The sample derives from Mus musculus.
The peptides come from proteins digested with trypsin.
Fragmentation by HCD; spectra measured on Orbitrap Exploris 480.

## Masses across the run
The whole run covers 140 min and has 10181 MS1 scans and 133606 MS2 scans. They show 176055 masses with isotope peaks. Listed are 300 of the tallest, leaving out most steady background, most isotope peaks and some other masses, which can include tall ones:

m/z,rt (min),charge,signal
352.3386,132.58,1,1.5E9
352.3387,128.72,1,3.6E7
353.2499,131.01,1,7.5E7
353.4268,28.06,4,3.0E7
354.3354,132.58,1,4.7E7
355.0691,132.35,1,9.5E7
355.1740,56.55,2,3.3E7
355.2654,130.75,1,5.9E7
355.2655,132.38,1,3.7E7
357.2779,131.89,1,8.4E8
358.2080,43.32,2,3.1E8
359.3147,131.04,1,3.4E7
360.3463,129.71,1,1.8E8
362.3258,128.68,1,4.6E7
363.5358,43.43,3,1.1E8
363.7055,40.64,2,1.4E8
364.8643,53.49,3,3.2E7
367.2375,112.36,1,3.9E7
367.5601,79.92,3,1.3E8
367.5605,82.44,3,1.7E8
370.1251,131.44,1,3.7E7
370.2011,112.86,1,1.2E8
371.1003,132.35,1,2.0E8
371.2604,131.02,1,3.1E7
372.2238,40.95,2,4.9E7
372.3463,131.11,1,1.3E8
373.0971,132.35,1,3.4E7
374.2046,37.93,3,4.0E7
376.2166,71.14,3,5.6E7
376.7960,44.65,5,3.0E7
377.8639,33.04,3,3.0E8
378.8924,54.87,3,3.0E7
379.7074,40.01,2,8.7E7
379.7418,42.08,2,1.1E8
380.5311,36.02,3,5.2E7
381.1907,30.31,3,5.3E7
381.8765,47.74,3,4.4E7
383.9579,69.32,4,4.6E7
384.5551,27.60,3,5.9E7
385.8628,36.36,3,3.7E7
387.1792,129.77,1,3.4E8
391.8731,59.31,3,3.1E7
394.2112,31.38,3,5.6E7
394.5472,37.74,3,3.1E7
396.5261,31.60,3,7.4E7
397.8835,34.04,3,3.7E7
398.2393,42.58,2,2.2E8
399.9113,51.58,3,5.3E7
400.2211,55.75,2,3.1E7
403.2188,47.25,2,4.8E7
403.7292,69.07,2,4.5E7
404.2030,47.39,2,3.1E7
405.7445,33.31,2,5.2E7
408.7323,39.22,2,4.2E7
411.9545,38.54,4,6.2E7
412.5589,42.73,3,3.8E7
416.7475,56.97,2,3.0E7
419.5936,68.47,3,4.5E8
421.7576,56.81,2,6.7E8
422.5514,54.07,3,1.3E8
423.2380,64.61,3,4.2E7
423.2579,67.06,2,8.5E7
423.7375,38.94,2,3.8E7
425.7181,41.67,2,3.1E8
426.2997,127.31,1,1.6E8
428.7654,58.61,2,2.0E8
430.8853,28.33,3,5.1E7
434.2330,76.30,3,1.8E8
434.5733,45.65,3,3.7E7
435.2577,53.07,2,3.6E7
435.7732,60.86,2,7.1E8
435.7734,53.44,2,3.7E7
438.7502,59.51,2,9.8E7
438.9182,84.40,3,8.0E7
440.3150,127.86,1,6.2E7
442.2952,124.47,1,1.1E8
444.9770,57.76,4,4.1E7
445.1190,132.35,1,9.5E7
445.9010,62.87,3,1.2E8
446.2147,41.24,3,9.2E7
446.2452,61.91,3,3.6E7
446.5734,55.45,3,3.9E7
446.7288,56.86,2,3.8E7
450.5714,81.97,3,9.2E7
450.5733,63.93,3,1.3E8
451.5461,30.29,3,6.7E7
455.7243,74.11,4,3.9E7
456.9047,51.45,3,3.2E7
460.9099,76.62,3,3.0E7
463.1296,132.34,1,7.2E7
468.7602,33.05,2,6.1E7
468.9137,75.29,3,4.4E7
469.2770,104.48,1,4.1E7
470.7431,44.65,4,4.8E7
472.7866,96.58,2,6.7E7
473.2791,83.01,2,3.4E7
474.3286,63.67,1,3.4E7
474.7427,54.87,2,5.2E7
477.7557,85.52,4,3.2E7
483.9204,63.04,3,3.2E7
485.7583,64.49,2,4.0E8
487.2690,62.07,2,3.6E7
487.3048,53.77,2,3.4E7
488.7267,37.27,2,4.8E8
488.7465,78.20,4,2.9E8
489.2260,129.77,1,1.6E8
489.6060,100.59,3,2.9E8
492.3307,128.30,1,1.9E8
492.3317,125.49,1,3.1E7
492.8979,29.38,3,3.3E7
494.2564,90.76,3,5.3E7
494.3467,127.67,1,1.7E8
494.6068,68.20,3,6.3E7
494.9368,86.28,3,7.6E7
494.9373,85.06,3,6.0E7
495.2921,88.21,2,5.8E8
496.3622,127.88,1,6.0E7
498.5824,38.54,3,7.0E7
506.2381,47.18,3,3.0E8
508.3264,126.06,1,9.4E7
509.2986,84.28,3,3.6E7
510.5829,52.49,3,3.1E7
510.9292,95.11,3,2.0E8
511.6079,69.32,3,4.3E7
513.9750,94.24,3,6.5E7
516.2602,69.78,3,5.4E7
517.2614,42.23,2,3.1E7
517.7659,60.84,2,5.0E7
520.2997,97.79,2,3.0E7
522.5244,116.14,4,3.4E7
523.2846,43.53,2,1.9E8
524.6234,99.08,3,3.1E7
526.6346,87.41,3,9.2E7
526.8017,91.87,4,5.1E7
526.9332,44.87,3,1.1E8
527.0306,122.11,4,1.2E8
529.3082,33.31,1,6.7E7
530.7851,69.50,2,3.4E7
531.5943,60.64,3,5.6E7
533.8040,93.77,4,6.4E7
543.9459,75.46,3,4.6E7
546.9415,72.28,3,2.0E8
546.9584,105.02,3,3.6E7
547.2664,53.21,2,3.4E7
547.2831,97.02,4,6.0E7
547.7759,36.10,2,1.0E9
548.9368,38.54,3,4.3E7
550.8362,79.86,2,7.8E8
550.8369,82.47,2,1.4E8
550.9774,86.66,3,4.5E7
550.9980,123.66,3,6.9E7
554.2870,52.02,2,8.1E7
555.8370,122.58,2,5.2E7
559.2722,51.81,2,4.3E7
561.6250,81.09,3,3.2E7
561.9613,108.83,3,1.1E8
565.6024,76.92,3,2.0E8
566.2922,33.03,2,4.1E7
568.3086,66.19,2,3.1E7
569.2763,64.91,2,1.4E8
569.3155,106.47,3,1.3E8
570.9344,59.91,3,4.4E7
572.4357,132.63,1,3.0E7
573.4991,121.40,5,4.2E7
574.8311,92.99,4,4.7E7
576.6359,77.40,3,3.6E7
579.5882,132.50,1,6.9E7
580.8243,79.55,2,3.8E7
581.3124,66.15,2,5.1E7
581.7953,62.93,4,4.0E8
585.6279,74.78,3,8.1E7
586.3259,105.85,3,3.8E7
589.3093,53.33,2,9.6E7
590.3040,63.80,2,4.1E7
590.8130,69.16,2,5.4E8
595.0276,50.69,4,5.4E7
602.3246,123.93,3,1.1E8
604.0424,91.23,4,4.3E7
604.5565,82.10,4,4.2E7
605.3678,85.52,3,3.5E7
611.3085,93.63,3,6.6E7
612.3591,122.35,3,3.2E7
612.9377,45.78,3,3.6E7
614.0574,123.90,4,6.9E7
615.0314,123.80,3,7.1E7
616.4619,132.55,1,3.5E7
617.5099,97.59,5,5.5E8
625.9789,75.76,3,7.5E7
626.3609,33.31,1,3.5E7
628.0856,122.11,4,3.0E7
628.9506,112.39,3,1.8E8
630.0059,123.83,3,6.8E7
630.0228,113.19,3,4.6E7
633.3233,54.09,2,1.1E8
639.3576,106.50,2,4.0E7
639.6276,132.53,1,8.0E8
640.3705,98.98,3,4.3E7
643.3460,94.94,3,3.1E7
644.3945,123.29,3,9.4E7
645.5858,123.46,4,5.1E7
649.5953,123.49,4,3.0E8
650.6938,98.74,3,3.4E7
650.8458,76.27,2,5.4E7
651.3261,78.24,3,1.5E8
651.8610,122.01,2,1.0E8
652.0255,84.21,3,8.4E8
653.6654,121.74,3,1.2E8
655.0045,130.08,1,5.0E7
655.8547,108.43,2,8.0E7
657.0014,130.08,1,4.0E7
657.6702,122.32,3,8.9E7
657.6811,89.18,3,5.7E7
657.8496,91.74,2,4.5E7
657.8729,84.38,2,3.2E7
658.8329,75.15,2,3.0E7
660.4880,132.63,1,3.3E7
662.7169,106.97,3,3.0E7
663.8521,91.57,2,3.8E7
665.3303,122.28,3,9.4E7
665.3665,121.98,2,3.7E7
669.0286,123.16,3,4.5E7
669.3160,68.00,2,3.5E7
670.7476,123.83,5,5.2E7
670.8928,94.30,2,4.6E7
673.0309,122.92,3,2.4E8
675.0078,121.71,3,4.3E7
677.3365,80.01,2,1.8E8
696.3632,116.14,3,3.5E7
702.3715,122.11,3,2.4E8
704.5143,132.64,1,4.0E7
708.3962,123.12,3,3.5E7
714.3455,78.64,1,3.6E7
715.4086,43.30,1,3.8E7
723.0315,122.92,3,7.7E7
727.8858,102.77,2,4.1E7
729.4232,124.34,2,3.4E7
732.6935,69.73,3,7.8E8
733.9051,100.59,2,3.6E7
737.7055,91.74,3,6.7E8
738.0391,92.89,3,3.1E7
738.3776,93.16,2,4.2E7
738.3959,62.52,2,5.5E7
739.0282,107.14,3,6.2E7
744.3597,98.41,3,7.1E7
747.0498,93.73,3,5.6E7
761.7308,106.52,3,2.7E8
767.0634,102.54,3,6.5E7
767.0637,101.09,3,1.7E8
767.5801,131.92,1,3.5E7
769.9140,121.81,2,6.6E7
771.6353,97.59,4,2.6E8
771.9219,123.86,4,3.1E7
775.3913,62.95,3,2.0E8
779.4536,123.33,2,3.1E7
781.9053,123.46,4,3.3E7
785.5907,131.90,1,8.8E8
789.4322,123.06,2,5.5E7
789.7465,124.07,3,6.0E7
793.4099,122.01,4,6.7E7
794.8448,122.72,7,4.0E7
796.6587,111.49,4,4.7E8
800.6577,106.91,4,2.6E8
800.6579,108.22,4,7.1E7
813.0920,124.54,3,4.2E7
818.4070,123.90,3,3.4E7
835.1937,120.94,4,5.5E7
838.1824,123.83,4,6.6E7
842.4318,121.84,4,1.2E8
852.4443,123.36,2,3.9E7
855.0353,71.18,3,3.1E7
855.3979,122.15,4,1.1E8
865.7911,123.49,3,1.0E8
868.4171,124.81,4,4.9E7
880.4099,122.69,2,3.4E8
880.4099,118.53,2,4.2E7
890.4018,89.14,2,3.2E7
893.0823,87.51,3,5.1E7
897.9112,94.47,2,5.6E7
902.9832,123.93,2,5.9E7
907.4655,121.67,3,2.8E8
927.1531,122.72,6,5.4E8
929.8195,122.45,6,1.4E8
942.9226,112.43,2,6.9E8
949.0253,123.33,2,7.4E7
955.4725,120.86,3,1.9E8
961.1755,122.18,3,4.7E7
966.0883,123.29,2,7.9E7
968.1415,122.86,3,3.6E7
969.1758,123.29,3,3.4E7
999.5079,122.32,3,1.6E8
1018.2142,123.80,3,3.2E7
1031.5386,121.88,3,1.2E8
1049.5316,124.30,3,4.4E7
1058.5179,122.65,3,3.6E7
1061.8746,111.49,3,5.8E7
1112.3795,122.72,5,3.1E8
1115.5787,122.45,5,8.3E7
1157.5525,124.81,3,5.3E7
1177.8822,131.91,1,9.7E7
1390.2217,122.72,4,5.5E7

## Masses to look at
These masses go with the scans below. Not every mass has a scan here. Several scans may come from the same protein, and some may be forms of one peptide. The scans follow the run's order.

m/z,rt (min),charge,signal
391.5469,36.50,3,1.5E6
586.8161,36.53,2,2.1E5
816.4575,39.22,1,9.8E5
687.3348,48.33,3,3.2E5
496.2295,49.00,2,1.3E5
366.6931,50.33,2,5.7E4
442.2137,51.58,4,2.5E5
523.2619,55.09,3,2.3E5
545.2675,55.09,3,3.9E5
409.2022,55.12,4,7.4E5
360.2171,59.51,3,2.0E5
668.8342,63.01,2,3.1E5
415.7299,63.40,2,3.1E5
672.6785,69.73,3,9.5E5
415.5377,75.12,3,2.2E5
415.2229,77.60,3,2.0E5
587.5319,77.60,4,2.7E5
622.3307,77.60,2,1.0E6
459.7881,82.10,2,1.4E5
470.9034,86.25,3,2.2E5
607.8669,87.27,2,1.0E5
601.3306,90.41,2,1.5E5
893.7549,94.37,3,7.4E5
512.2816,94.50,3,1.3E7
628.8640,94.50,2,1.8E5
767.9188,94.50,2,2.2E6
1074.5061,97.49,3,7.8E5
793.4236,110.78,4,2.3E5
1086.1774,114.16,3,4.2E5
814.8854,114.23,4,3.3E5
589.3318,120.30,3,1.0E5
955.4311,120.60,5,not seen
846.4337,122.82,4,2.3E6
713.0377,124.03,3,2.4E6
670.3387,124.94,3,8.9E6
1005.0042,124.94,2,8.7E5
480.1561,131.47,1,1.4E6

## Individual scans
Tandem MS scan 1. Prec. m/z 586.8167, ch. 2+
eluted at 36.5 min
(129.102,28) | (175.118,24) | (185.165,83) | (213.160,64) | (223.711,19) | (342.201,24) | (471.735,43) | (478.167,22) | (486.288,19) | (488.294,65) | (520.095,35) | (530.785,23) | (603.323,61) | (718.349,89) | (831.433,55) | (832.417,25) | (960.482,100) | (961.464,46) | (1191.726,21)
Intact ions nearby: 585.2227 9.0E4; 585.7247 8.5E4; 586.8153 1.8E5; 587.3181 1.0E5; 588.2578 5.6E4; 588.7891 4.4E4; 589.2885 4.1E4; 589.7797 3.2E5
Annotation: 175.118 (y1), 718.349 (y5), 831.433 (y6), 960.482 (y7), 213.160 (b2), 342.201 (b3), 471.735 (y7-H2O++), 185.165 (a2)
Possible peptides: {"VLELEERER": "99%"}
Protein: Janus kinase and microtubule interacting protein 1 (Jakmip1, D3Z4U5)

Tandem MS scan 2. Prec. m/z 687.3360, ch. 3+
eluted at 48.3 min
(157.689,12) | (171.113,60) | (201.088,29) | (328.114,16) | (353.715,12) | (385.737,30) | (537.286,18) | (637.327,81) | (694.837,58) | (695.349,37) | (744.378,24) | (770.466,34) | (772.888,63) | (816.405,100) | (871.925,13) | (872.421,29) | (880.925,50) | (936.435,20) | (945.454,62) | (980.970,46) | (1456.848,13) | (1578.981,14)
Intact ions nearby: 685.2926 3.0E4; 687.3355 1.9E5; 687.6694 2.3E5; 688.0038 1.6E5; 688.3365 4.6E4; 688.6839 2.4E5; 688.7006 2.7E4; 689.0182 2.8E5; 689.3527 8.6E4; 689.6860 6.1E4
Annotation: 770.466 (y7), 385.737 (y7++), 537.286 (y10++), 637.327 (y12++), 694.837 (y13++), 744.378 (y14++), 772.888 (y15++), 816.405 (y16++), 880.925 (y17++), 945.454 (y18++), 980.970 (y19++), 171.113 (b2), 871.925 (y17-H2O++), 872.421 (y17-NH3++), 936.435 (y18-H2O++), 201.088 (int. AE)
Possible peptides: {"VAEESGVDAETSDGTLPARR": "99%"}
Protein: Phospholipid-transporting ATPase ABCA1 (Abca1, P41233)

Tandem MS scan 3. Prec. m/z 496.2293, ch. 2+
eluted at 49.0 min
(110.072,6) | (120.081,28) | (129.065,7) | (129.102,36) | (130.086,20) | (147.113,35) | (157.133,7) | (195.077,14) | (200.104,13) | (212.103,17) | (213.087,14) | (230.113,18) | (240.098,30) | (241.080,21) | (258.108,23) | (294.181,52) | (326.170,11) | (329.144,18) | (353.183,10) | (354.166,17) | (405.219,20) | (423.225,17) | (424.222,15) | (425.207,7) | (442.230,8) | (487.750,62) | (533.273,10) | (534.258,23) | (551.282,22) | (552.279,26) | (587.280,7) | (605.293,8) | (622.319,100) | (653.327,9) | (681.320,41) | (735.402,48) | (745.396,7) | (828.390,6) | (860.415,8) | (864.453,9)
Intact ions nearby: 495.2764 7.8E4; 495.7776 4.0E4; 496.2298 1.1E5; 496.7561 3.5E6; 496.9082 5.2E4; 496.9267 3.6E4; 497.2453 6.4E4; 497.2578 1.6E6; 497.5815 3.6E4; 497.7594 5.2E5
Annotation: 745.396 (y6), 860.415 (y7)
Possible peptides: {"MDIDNVER": "90%"}
Protein: Phospholipid-transporting ATPase ABCA1 (Abca1, P41233)
Likely also present: QEIAQEFK (2+, m/z 496.76): 147.113 (y1), 258.108 (b2), 294.181 (y2), 423.225 (y3), 442.230 (b4), 551.282 (y4), 622.319 (y5), 735.402 (y6)

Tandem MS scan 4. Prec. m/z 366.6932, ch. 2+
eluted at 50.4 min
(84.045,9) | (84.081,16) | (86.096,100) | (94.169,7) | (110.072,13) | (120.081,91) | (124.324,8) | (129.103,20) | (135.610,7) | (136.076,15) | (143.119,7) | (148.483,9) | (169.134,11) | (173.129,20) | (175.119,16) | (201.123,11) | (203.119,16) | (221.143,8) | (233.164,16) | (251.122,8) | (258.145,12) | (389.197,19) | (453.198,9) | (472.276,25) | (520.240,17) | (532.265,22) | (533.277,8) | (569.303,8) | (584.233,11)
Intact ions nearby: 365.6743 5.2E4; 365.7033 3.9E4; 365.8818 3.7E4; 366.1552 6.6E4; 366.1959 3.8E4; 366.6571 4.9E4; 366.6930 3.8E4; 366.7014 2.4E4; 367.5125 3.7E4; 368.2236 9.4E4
Annotation: 175.119 (y1), 532.265 (y5), 201.123 (b2), 258.145 (b3), 173.129 (a2), 86.096 (imm. L/I)
Possible peptides: {"SLGWGGR": "80%"}
Protein: Alpha-1,3/1,6-mannosyltransferase ALG2 (Alg2, Q9DBE8), if the peptide is right

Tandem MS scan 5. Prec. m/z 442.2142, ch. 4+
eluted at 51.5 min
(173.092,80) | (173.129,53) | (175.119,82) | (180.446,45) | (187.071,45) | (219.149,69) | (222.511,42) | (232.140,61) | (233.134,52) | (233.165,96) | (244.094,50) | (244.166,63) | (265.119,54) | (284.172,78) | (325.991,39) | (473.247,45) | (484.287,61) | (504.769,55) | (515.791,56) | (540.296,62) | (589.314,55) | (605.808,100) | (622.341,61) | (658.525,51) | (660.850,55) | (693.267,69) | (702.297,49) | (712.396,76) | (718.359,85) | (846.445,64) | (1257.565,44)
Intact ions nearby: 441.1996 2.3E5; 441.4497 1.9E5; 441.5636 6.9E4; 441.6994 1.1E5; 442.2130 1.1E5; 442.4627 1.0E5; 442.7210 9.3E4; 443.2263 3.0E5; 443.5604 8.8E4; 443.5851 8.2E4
Annotation: 284.172 (y2), 484.287 (y4), 712.396 (y6), 660.850 (y11++), 718.359 (y12++), 244.094 (b2)
Possible peptides: {"DQSDDDHLKDLSLHK": "90%"}
Protein: Phospholipid-transporting ATPase ABCA1 (Abca1, P41233)

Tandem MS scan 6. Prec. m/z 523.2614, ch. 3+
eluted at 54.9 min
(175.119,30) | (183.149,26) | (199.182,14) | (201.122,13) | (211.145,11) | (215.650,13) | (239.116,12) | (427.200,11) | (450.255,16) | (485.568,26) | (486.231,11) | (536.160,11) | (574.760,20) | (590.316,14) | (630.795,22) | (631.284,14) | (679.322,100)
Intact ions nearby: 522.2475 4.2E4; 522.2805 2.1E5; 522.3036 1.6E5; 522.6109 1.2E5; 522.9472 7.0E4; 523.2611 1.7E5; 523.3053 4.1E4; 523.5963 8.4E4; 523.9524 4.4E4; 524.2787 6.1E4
Annotation: 175.119 (y1), 215.650 (y3++), 630.795 (y10++), 679.322 (y11++), 485.568 (y12+++), 211.145 (b2), 183.149 (a2)
Possible peptides: {"LPPLNDEDEDVRR": "90%"}
Protein: Phospholipid-transporting ATPase ABCA1 (Abca1, P41233)

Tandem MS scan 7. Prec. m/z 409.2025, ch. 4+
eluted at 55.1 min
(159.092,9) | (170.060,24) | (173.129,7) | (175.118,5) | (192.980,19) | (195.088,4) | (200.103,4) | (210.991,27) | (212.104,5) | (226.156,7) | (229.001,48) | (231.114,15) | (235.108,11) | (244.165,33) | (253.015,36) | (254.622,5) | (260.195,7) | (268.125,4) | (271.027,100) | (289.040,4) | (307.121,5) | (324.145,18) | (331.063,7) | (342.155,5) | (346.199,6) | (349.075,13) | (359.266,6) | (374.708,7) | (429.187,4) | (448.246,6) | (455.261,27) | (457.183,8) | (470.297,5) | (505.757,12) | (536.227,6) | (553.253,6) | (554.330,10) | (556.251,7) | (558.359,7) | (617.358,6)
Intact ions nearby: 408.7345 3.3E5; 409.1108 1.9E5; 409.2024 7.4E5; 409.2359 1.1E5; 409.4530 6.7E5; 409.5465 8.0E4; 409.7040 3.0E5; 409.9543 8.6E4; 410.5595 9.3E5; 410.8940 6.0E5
Annotation: 244.165 (y2), 455.261 (y4), 554.330 (y5), 346.199 (y6++), 374.708 (y7++), 448.246 (y8++), 505.757 (y9++), 324.145 (b2), 553.253 (b4), 226.156 (y2-H2O), 536.227 (b4-NH3), 268.125 (b4-H2O++), 342.155 (int. FGH), 457.183 (int. DFGH), 159.092 (imm. W)
Possible peptides: {"WHQTADFGHVPNPK": "99%"}
Protein: Sialate O-acetylesterase (Siae, P70665)

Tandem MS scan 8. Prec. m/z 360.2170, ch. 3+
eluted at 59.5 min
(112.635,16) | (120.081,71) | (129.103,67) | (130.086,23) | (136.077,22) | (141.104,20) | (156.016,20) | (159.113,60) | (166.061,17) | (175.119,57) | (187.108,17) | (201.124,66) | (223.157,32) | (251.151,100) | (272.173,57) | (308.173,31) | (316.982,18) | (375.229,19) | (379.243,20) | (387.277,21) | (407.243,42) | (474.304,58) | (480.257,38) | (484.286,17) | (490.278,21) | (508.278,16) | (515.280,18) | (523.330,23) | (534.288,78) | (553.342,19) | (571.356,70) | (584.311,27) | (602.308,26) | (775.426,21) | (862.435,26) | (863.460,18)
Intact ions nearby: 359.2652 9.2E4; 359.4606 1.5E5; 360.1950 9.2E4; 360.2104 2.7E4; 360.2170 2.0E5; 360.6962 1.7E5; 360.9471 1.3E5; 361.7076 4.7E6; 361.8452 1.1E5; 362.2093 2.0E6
Annotation: 175.119 (y1), 387.277 (y3), 474.304 (y4), 571.356 (y5), 251.151 (b2), 308.173 (b3), 407.243 (b4), 553.342 (y5-H2O), 490.278 (b5-H2O), 223.157 (a2)
Possible peptides: {"HLGVTPSVLR": "99%"}
Protein: Tripeptidyl-peptidase 1 (Tpp1, O89023)

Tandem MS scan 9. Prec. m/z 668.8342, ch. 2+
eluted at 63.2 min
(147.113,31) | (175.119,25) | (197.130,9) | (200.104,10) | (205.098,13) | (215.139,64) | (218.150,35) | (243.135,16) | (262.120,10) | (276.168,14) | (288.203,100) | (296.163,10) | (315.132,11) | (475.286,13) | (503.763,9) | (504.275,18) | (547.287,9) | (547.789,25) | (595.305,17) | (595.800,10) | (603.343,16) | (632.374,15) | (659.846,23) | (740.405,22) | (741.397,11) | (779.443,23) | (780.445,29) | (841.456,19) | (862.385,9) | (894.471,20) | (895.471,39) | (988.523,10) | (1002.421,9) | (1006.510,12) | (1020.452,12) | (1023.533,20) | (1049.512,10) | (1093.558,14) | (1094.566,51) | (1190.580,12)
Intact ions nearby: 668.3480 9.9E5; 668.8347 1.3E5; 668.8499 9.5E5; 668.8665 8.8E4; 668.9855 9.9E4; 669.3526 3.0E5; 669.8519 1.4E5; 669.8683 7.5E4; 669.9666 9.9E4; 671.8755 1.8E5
Annotation: 147.113 (y1), 218.150 (y2), 475.286 (y5), 603.343 (y6), 740.405 (y7), 841.456 (y8), 988.523 (y9), 595.305 (y12++), 205.098 (b2), 262.120 (b3), 862.385 (b8), 1020.452 (b10)
Possible peptides: {"FGGSFTHQASVAK": "99%"}
Protein: Tripeptidyl-peptidase 1 (Tpp1, O89023)

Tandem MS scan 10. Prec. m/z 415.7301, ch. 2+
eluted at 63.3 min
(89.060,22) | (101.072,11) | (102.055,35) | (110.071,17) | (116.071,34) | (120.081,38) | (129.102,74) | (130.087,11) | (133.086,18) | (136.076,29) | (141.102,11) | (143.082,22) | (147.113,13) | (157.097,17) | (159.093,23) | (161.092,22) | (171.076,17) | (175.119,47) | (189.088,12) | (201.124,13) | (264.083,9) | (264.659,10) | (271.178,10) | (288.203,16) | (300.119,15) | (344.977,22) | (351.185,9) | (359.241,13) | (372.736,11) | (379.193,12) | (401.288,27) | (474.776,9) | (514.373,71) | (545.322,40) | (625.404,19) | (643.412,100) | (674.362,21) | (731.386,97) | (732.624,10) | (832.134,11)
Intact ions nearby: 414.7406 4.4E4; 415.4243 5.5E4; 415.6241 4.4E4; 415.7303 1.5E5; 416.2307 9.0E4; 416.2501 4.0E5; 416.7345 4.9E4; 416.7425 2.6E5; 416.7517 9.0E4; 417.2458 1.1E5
Annotation: 175.119 (y1), 288.203 (y2), 359.241 (y3), 545.322 (y4), 674.362 (y5), 731.386 (y6), 157.097 (b2), 271.178 (y2-NH3), 129.102 (a2), 102.055 (imm. E), 159.093 (imm. W)
Possible peptides: {"VGEWAIR": "99%"}
Protein: Phospholipid-transporting ATPase ABCA1 (Abca1, P41233)

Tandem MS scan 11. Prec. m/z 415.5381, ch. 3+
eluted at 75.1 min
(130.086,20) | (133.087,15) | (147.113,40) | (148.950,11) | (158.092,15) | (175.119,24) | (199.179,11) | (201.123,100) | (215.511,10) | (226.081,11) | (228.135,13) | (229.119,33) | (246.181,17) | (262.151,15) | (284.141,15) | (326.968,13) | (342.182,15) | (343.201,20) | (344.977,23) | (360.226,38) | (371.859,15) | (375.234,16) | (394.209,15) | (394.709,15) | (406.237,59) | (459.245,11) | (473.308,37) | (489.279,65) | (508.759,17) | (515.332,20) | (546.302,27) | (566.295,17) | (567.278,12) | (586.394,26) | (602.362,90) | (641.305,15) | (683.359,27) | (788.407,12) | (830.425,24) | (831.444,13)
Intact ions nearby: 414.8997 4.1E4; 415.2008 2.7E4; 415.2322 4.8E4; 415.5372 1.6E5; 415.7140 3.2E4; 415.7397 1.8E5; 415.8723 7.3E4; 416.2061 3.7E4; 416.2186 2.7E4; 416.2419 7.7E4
Annotation: 175.119 (y1), 262.151 (y2), 375.234 (y3), 489.279 (y4), 546.302 (y5), 683.359 (y6), 342.182 (y6++), 830.425 (y7), 508.759 (y8++), 371.859 (y9+++), 158.092 (y1-NH3)
Possible peptides: {"MPWFHGNISR": "99%"}
Protein: Tyrosine-protein kinase SYK (Syk, P48025)

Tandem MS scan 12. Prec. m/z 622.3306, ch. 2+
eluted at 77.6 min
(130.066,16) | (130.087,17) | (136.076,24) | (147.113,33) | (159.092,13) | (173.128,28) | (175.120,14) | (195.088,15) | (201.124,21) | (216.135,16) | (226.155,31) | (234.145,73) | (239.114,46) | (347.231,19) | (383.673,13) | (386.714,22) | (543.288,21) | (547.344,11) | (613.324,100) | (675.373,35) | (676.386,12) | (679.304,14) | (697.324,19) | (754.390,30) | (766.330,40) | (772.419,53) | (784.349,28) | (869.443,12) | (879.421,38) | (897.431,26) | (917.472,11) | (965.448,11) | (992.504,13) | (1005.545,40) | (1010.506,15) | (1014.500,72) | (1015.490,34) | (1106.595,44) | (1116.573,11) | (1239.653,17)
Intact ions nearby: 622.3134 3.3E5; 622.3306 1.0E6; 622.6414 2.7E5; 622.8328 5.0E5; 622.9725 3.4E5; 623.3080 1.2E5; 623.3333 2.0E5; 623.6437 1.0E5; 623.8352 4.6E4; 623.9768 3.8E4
Annotation: 147.113 (y1), 234.145 (y2), 347.231 (y3), 547.344 (y5), 676.386 (y6), 1005.545 (y9), 1106.595 (y10), 239.114 (b2), 784.349 (b7), 897.431 (b8), 1010.506 (b9), 130.087 (y1-NH3), 216.135 (y2-H2O), 679.304 (b6-H2O), 766.330 (b7-H2O), 383.673 (b7-H2O++), 879.421 (b8-H2O), 992.504 (b9-H2O), 613.324 (prec-H2O++)
Possible peptides: {"HTESLESLLSK": "99%"}
Protein: Cytoskeleton-associated protein 4 (Ckap4, Q8BMK4)
Likely also present: LSDYFPKPYPNPEAAR (3+, m/z 622.31): 175.120 (y1), 201.124 (b2), 543.288 (y5), 754.390 (y7), 1014.500 (y9), 1239.653 (y11)

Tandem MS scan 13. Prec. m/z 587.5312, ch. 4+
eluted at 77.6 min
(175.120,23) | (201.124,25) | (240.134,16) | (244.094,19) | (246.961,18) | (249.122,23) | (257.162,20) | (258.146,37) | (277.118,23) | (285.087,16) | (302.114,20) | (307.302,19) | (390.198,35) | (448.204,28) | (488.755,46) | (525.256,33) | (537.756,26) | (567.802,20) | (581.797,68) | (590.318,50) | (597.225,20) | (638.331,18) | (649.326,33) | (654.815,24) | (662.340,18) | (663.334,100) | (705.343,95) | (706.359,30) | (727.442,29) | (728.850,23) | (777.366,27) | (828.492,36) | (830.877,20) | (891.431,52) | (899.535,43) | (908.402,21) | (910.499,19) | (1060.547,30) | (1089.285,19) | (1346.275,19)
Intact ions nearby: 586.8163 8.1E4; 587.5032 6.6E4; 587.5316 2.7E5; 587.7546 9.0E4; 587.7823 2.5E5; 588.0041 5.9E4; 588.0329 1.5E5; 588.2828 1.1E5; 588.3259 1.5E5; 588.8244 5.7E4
Annotation: 390.198 (y3), 590.318 (y5), 705.343 (y6), 891.431 (y7), 638.331 (b5), 525.256 (b9++), 581.797 (b10++), 663.334 (b11++), 728.850 (b12++), 257.162 (y2-H2O), 258.146 (y2-NH3), 654.815 (b11-NH3++), 201.124 (int. SI), 244.094 (int. DQ), 302.114 (int. WD)
Possible peptides: {"KDEHKPQGELYMWDSIDQK": "90%"}
Protein: 1-phosphatidylinositol 4,5-bisphosphate phosphodiesterase gamma-2 (Plcg2, Q8CIH5)

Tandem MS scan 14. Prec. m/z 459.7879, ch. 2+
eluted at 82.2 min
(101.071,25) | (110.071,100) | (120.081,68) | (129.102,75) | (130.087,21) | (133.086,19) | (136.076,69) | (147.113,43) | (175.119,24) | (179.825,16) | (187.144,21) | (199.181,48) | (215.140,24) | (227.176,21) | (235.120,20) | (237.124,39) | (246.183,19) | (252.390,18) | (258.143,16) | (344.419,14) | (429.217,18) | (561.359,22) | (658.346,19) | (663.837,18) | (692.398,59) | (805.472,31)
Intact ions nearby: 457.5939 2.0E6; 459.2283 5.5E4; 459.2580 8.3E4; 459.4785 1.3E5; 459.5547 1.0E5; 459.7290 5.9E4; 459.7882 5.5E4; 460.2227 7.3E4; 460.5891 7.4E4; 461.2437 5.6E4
Annotation: 147.113 (y1), 246.183 (y2), 561.359 (y5), 692.398 (y6), 805.472 (y7), 227.176 (b2), 129.102 (y1-H2O), 130.087 (y1-NH3), 199.181 (a2)
Possible peptides: {"ILMTLTVK": "99%"}
Protein: 1-phosphatidylinositol 4,5-bisphosphate phosphodiesterase gamma-2 (Plcg2, Q8CIH5)

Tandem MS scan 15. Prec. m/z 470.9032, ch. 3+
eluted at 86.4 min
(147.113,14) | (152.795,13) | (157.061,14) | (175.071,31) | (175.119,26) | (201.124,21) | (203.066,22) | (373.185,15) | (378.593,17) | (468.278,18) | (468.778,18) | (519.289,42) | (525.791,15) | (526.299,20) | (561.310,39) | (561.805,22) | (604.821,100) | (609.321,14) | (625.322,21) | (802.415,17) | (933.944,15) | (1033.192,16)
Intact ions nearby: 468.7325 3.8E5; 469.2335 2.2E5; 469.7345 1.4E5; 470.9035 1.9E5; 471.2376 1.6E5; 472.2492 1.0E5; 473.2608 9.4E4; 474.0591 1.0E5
Annotation: 175.119 (y1), 519.289 (y5), 468.278 (y8++), 525.791 (y9++), 561.310 (y10++), 604.821 (y11++), 203.066 (b2), 175.071 (a2), 201.124 (int. LS), 468.778 (y8++ isotope)
Possible peptides: {"DSSADRFLSSLGR": "99%"}
Protein: Phospholipid-transporting ATPase ABCA1 (Abca1, P41233)

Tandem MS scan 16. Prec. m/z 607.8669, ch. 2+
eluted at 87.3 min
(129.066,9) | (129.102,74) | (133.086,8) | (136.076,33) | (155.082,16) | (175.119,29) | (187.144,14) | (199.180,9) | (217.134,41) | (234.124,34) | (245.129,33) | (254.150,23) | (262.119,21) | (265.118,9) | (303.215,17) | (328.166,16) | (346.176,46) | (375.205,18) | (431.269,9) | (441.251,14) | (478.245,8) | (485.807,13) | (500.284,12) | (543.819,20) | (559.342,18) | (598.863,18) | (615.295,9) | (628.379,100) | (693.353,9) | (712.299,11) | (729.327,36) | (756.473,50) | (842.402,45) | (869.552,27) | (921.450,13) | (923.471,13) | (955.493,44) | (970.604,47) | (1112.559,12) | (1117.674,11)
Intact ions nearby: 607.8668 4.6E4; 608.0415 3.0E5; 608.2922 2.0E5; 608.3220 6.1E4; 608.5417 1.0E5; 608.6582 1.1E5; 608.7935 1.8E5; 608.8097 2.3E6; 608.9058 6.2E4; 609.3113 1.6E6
Annotation: 303.215 (y2), 628.379 (y5), 756.473 (y6), 869.552 (y7), 970.604 (y8), 485.807 (y8++), 1117.674 (y9), 559.342 (y9++), 245.129 (b2), 346.176 (b3), 129.102 (y1-H2O), 328.166 (b3-H2O), 441.251 (b4-H2O), 217.134 (a2), 598.863 (prec-H2O++)
Possible peptides: {"PFTIKPLDRK": "99%"}
Protein: Transketolase (Tkt, P40142)

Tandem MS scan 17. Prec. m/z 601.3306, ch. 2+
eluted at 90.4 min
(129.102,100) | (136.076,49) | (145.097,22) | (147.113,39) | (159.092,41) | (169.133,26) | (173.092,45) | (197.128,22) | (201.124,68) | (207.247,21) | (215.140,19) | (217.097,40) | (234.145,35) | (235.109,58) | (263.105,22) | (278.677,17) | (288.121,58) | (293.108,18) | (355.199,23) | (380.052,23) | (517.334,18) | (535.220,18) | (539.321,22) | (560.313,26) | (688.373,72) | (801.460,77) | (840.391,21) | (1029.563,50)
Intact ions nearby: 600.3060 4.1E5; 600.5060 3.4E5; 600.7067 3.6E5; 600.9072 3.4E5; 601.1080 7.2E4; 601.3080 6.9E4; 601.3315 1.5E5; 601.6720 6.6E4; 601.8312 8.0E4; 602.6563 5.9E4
Annotation: 560.313 (y5), 688.373 (y6), 801.460 (y7), 1029.563 (y9), 173.092 (b2), 288.121 (b3), 145.097 (a2)
Possible peptides: {"TADILQNLTGR": "99%"}
Protein: Phospholipid-transporting ATPase ABCA1 (Abca1, P41233)

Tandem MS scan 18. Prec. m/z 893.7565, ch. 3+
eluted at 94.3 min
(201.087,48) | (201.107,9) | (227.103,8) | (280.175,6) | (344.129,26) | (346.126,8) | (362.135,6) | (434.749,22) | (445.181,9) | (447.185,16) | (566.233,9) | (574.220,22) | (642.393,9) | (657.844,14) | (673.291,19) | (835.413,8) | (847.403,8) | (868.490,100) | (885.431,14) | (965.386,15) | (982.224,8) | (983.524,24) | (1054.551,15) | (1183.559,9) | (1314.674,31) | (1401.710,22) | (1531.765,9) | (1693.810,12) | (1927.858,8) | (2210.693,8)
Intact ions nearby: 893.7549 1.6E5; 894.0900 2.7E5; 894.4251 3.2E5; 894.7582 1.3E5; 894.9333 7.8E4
Annotation: 642.393 (y5), 868.490 (y7), 434.749 (y7++), 983.524 (y8), 1054.551 (y9), 1314.674 (y11), 657.844 (y11++), 1401.710 (y12), 1693.810 (y14), 847.403 (y14++), 1183.559 (y20++), 201.087 (b2), 227.103 (int. PE), 344.129 (int. PMD), 346.126 (int. DTE), 447.185 (int. PYAD), 574.220 (int. PMDTE), 673.291 (int. PMDTEV)
Possible peptides: {"EALPMDTEVYESPYADPEEIRPK": "90%"}
Protein: Tyrosine-protein kinase SYK (Syk, P48025)

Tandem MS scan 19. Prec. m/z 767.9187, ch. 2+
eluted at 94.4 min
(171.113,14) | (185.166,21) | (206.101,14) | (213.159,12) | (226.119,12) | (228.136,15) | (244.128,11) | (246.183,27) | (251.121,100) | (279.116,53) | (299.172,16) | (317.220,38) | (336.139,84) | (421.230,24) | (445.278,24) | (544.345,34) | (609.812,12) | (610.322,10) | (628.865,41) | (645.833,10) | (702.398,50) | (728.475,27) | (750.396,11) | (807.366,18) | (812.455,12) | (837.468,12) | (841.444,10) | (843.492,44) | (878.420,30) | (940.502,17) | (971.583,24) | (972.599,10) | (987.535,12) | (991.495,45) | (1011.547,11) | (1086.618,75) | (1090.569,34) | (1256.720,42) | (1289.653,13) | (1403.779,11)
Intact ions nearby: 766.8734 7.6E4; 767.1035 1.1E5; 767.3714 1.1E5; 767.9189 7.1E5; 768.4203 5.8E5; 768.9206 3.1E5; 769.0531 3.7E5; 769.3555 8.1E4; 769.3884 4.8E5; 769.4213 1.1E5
Annotation: 246.183 (y2), 317.220 (y3), 445.278 (y4), 544.345 (y5), 728.475 (y7), 843.492 (y8), 971.583 (y9), 1086.618 (y10), 1256.720 (y12), 628.865 (y12++), 1403.779 (y13), 702.398 (y13++), 279.116 (b2), 336.139 (b3), 807.366 (b7), 878.420 (b8), 991.495 (b9), 1090.569 (b10), 609.812 (b11++), 1289.653 (b12), 251.121 (a2), 171.113 (int. GI), 185.166 (int. IV-CO), 213.159 (int. IV), 228.136 (int. VQ), 244.128 (int. DK), 299.172 (int. VQA)
Possible peptides: {"MFGIDKDAIVQAVK": "99%"}
Protein: Transketolase (Tkt, P40142)

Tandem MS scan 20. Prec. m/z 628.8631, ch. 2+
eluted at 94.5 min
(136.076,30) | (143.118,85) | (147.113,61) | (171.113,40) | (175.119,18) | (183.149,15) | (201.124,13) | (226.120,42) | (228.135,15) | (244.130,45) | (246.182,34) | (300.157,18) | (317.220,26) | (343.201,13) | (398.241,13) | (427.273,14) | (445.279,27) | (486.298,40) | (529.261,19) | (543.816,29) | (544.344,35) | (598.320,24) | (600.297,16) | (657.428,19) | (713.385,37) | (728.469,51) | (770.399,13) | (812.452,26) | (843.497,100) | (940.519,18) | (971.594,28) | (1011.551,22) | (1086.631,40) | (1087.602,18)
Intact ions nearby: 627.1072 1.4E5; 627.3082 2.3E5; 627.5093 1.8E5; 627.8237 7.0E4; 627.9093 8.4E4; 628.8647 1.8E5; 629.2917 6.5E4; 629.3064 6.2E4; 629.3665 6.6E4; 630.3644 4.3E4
Compared with scan 19, this peptide measures about 278.11 Da lighter. The two peak together, so the shorter may have broken off the longer in the ion source. Shared peaks include that scan's y2, y3, y4, y5, y7, y8, y9 and y10. Shifted by that mass: scan 19's b7 to 529.261 (b5 here), b8 to 600.297 (b6 here), b9 to 713.385 (b7 here), b10 to 812.452 (b8 here), b12 to 1011.551 (b10 here).
Annotation: 147.113 (y1), 246.182 (y2), 317.220 (y3), 445.279 (y4), 544.344 (y5), 657.428 (y6), 728.469 (y7), 843.497 (y8), 971.594 (y9), 486.298 (y9++), 1086.631 (y10), 543.816 (y10++), 171.113 (b2), 529.261 (b5), 600.297 (b6), 713.385 (b7), 812.452 (b8), 940.519 (b9), 1011.551 (b10), 143.118 (a2), 228.135 (int. VQ), 244.130 (int. DK), 300.157 (int. DAI), 398.241 (int. VQAV)
Possible peptides: {"GIDKDAIVQAVK": "99%"}
Protein: Transketolase (Tkt, P40142)

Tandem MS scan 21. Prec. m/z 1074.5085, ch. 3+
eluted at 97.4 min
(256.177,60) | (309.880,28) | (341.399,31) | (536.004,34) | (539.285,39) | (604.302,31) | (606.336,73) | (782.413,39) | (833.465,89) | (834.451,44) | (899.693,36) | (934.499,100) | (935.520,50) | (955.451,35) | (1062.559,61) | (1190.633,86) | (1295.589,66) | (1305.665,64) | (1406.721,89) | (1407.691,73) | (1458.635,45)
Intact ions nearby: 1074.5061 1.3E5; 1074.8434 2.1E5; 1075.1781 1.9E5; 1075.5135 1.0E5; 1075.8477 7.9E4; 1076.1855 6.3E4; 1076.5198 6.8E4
Annotation: 606.336 (y5), 833.465 (y8), 934.499 (y9), 1062.559 (y10), 1190.633 (y12), 1305.665 (y13), 1406.721 (y14), 256.177 (b2), 539.285 (b5), 955.451 (b9), 1295.589 (b13), 1458.635 (b14)
Possible peptides: {"RVPADQNSSGPDAYEEVTDGAQTGGLGFNLR": "90%"}
Protein: Tyrosine-protein phosphatase non-receptor type 18 (Ptpn18, Q61152)

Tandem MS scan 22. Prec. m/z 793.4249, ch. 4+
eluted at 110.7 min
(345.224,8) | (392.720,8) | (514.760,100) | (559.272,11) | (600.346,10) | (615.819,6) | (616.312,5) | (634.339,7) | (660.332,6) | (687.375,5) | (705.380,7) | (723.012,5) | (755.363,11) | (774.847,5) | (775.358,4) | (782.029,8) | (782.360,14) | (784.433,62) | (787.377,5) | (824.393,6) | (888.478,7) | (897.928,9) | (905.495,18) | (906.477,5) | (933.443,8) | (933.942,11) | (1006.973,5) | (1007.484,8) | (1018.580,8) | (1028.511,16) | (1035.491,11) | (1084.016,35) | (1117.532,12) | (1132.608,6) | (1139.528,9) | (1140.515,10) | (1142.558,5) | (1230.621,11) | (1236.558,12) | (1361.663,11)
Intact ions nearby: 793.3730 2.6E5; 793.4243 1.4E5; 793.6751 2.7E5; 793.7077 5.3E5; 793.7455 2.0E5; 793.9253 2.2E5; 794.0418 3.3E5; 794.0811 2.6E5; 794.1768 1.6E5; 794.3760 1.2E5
Annotation: 600.346 (y5), 687.375 (y6), 784.433 (y7), 392.720 (y7++), 888.478 (b8), 1132.608 (b10)
Possible peptides: {"VFKEVLGDMLLTKPTEASADQLPSPSQLR": "60%"}
Protein: 1-phosphatidylinositol 4,5-bisphosphate phosphodiesterase gamma-2 (Plcg2, Q8CIH5), if the peptide is right
Likely also present: IFYHPETTQLMILSASEATVK (3+, m/z 793.75): 634.339 (y6), 705.380 (y7), 787.377 (b6), 905.495 (y9), 1018.580 (y10), 1117.532 (b9), 1230.621 (b10), 1361.663 (b11)

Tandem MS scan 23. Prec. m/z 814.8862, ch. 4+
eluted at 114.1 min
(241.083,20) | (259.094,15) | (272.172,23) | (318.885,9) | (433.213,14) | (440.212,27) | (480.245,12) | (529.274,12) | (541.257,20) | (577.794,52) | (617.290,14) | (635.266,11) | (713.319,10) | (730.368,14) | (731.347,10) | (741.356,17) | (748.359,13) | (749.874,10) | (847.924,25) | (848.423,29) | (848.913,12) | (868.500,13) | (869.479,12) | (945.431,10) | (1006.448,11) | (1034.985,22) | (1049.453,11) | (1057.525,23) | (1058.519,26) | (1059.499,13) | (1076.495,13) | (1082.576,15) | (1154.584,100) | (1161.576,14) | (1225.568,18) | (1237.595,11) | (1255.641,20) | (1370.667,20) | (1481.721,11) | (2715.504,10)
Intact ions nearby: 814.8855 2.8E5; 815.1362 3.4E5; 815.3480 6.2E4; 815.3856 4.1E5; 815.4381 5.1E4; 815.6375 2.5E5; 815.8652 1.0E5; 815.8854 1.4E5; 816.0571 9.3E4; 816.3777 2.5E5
Annotation: 480.245 (y4), 1057.525 (y9), 529.274 (y9++), 1154.584 (y10), 577.794 (y10++), 1255.641 (y11), 1370.667 (y12), 749.874 (y13++), 847.924 (y15++), 635.266 (b6), 748.359 (b7), 1076.495 (b10), 741.356 (y13-NH3++), 241.083 (int. EE-H2O), 259.094 (int. EE), 440.212 (int. PVQD), 848.423 (y15++ isotope), 1058.519 (y9 isotope)
Possible peptides: {"LSFGDDIEQAVEEEPVQDTPPTELHFGEK": "90%"}
Protein: 1-phosphatidylinositol 4,5-bisphosphate phosphodiesterase gamma-2 (Plcg2, Q8CIH5)

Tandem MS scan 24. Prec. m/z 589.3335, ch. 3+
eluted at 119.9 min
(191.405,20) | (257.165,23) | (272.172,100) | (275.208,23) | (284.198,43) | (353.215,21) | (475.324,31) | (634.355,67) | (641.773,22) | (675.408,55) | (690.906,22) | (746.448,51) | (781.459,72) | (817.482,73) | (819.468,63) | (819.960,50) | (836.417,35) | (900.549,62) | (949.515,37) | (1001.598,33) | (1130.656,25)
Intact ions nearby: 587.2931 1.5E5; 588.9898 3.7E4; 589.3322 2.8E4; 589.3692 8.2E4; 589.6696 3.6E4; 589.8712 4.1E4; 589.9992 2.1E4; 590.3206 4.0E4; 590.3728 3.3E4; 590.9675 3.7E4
Annotation: 275.208 (y2), 475.324 (y4), 675.408 (y6), 746.448 (y7), 817.482 (y8), 1001.598 (y10), 1130.656 (y11), 634.355 (y12++), 690.906 (y13++), 819.468 (y16++), 836.417 (b9), 949.515 (b10)
Possible peptides: {"GAGVTLHEALAAAESLKK": "99%"}
Protein: Transketolase (Tkt, P40142)

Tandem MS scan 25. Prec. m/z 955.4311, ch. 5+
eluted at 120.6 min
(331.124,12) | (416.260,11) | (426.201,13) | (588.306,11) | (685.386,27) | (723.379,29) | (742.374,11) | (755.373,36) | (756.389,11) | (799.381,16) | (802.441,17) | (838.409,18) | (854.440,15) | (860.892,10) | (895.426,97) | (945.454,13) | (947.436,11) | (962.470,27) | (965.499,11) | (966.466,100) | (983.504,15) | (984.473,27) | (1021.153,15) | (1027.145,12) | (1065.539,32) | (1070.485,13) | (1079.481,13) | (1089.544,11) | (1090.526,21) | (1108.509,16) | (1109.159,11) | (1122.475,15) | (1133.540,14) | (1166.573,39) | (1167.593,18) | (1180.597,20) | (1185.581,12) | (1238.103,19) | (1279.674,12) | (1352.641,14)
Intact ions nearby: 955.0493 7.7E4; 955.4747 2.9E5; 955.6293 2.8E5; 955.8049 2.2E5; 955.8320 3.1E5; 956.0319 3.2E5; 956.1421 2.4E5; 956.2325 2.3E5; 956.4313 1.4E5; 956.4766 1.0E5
Annotation: 416.260 (y3), 588.306 (y5), 802.441 (y7), 965.499 (y8), 1180.597 (y10), 1238.103 (y21++), 945.454 (y24+++), 1108.509 (y28+++), 331.124 (b3), 426.201 (b4-H2O)
Possible peptides: {"ENSIWDEKYDAVDMQDMNNPLSHYWISSSHNTYLTGDQLR": "60%"}
Protein: 1-phosphatidylinositol 4,5-bisphosphate phosphodiesterase gamma-2 (Plcg2, Q8CIH5), if the peptide is right

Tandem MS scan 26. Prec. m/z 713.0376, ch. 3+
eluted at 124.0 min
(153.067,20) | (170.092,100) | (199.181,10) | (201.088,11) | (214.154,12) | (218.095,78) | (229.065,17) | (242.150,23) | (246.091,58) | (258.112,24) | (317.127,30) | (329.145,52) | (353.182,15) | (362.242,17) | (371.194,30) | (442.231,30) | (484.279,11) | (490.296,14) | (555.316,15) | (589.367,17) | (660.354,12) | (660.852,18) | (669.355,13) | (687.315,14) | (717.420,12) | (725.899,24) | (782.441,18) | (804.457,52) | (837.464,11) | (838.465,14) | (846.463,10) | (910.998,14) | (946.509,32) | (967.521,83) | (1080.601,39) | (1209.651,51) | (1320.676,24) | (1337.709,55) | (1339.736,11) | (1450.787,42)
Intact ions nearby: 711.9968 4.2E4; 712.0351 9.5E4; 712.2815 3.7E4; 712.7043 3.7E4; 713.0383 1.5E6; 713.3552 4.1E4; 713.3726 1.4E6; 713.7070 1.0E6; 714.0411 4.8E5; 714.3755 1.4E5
Annotation: 362.242 (y3), 490.296 (y4), 589.367 (y5), 717.420 (y6), 804.457 (y7), 967.521 (y8), 1080.601 (y9), 1209.651 (y10), 1337.709 (y11), 669.355 (y11++), 1450.787 (y12), 725.899 (y12++), 782.441 (y13++), 846.463 (y14++), 910.998 (y15++), 946.509 (y16++), 246.091 (b2), 317.127 (b3), 687.315 (b6), 1320.676 (y11-NH3), 660.354 (y11-H2O++), 660.852 (y11-NH3++), 837.464 (y14-H2O++), 229.065 (b2-NH3), 218.095 (a2), 201.088 (int. AE), 214.154 (int. QI-CO), 242.150 (int. QI), 329.145 (int. AEQ), 353.182 (int. EQI-H2O), 371.194 (int. EQI), 442.231 (int. AEQI), 484.279 (int. EQII)
Possible peptides: {"NMAEQIIQEIYSQVQSKK": "99%"}
Protein: Transketolase (Tkt, P40142)

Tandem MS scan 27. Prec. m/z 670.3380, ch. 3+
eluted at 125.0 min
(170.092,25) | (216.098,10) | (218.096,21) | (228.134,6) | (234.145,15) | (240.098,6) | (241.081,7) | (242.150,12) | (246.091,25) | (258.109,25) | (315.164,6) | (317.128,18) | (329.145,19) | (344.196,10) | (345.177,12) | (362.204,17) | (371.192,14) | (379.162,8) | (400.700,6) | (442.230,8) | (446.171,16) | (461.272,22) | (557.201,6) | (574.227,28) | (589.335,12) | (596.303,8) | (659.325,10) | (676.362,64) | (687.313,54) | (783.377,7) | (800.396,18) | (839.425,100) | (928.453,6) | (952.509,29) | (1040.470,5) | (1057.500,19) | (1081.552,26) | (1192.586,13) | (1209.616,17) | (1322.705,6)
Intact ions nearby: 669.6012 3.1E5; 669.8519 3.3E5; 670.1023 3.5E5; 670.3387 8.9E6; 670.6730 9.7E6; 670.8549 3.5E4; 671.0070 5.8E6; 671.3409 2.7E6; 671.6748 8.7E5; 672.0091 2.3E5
Compared with scan 26, the neutral mass is about 128.10 Da lighter. Recurring here: scan 26's b2, b3 and b6. Shifted by that mass: scan 26's y3 to 234.145 (y2 here), y4 to 362.204 (y3 here), y5 to 461.272 (y4 here), y6 to 589.335 (y5 here), y7 to 676.362 (y6 here).
Annotation: 234.145 (y2), 362.204 (y3), 461.272 (y4), 589.335 (y5), 676.362 (y6), 839.425 (y7), 952.509 (y8), 1081.552 (y9), 1209.616 (y10), 1322.705 (y11), 246.091 (b2), 317.128 (b3), 446.171 (b4), 574.227 (b5), 687.313 (b6), 800.396 (b7), 928.453 (b8), 1057.500 (b9), 344.196 (y3-H2O), 345.177 (y3-NH3), 1192.586 (y10-NH3), 596.303 (y10-H2O++), 557.201 (b5-NH3), 783.377 (b7-NH3), 1040.470 (b9-NH3), 218.096 (a2), 216.098 (int. SQ), 228.134 (int. QV), 240.098 (int. EQ-H2O), 242.150 (int. QI), 258.109 (int. EQ), 315.164 (int. SQV), 329.145 (int. AEQ), 371.192 (int. EQI), 379.162 (int. YSQ), 442.230 (int. AEQI)
Possible peptides: {"NMAEQIIQEIYSQVQSK": "99%"}
Protein: Transketolase (Tkt, P40142)

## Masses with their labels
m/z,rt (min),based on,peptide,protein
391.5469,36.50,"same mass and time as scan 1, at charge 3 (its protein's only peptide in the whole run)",VLELEERER,Jakmip1 (rests on one peptide)
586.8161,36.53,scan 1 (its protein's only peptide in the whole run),VLELEERER,Jakmip1 (rests on one peptide)
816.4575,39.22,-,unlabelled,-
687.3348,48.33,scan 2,VAEESGVDAETSDGTLPARR,Abca1
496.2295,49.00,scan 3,MDIDNVER,Abca1
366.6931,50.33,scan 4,SLGWGGR (uncertain),"Alg2, if the peptide is right"
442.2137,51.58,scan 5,DQSDDDHLKDLSLHK,Abca1
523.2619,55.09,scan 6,LPPLNDEDEDVRR,Abca1
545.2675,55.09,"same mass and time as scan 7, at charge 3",WHQTADFGHVPNPK,Siae
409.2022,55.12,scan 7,WHQTADFGHVPNPK,Siae
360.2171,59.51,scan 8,HLGVTPSVLR,Tpp1
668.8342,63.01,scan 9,FGGSFTHQASVAK,Tpp1
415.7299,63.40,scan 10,VGEWAIR,Abca1
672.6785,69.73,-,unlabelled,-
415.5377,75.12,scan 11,MPWFHGNISR,Syk
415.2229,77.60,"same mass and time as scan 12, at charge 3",HTESLESLLSK,Ckap4
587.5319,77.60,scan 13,KDEHKPQGELYMWDSIDQK,Plcg2
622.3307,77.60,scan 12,HTESLESLLSK,Ckap4
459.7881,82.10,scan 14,ILMTLTVK,Plcg2
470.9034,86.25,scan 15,DSSADRFLSSLGR,Abca1
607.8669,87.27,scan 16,PFTIKPLDRK,Tkt
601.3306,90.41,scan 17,TADILQNLTGR,Abca1
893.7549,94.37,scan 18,EALPMDTEVYESPYADPEEIRPK,Syk
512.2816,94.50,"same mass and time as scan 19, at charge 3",MFGIDKDAIVQAVK,Tkt
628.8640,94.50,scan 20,GIDKDAIVQAVK,Tkt
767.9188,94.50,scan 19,MFGIDKDAIVQAVK,Tkt
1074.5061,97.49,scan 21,RVPADQNSSGPDAYEEVTDGAQTGGLGFNLR,Ptpn18
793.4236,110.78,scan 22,VFKEVLGDMLLTKPTEASADQLPSPSQLR (uncertain),"Plcg2, if the peptide is right"
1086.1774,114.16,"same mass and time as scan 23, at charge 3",LSFGDDIEQAVEEEPVQDTPPTELHFGEK,Plcg2
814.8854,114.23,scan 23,LSFGDDIEQAVEEEPVQDTPPTELHFGEK,Plcg2
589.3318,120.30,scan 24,GAGVTLHEALAAAESLKK,Tkt
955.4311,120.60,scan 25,ENSIWDEKYDAVDMQDMNNPLSHYWISSSHNTYLTGDQLR (uncertain),"Plcg2, if the peptide is right"
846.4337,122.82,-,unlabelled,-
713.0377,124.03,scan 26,NMAEQIIQEIYSQVQSKK,Tkt
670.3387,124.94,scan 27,NMAEQIIQEIYSQVQSK,Tkt
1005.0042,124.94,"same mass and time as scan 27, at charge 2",NMAEQIIQEIYSQVQSK,Tkt
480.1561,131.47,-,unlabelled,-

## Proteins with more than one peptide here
- Scans 2, 3, 5, 6, 10, 15 and 17: 7 peptides of Phospholipid-transporting ATPase ABCA1 (Abca1, P41233). These scans cover residues 558-565, 1251-1270, 1493-1503, 1567-1579, 1885-1897, 2024-2030 and 2223-2237 of its 2261 residues.
- Scans 8 and 9: 2 peptides of Tripeptidyl-peptidase 1 (Tpp1, O89023). These scans cover residues 196-205 and 246-258 of its 562 residues.
- Scans 11 and 18: 2 peptides of Tyrosine-protein kinase SYK (Syk, P48025). These scans cover residues 165-174 and 333-355 of its 629 residues.
- Scans 13, 14 and 23: 3 peptides of 1-phosphatidylinositol 4,5-bisphosphate phosphodiesterase gamma-2 (Plcg2, Q8CIH5). These scans cover residues 472-490, 503-531 and 1059-1066 of its 1265 residues. Scans 22 and 25 may belong here too.
- Scans 16, 19, 20, 24, 26 and 27: 6 peptides of Transketolase (Tkt, P40142). These scans cover residues 265-282, 507-524, 534-543 and 604-617 of its 623 residues.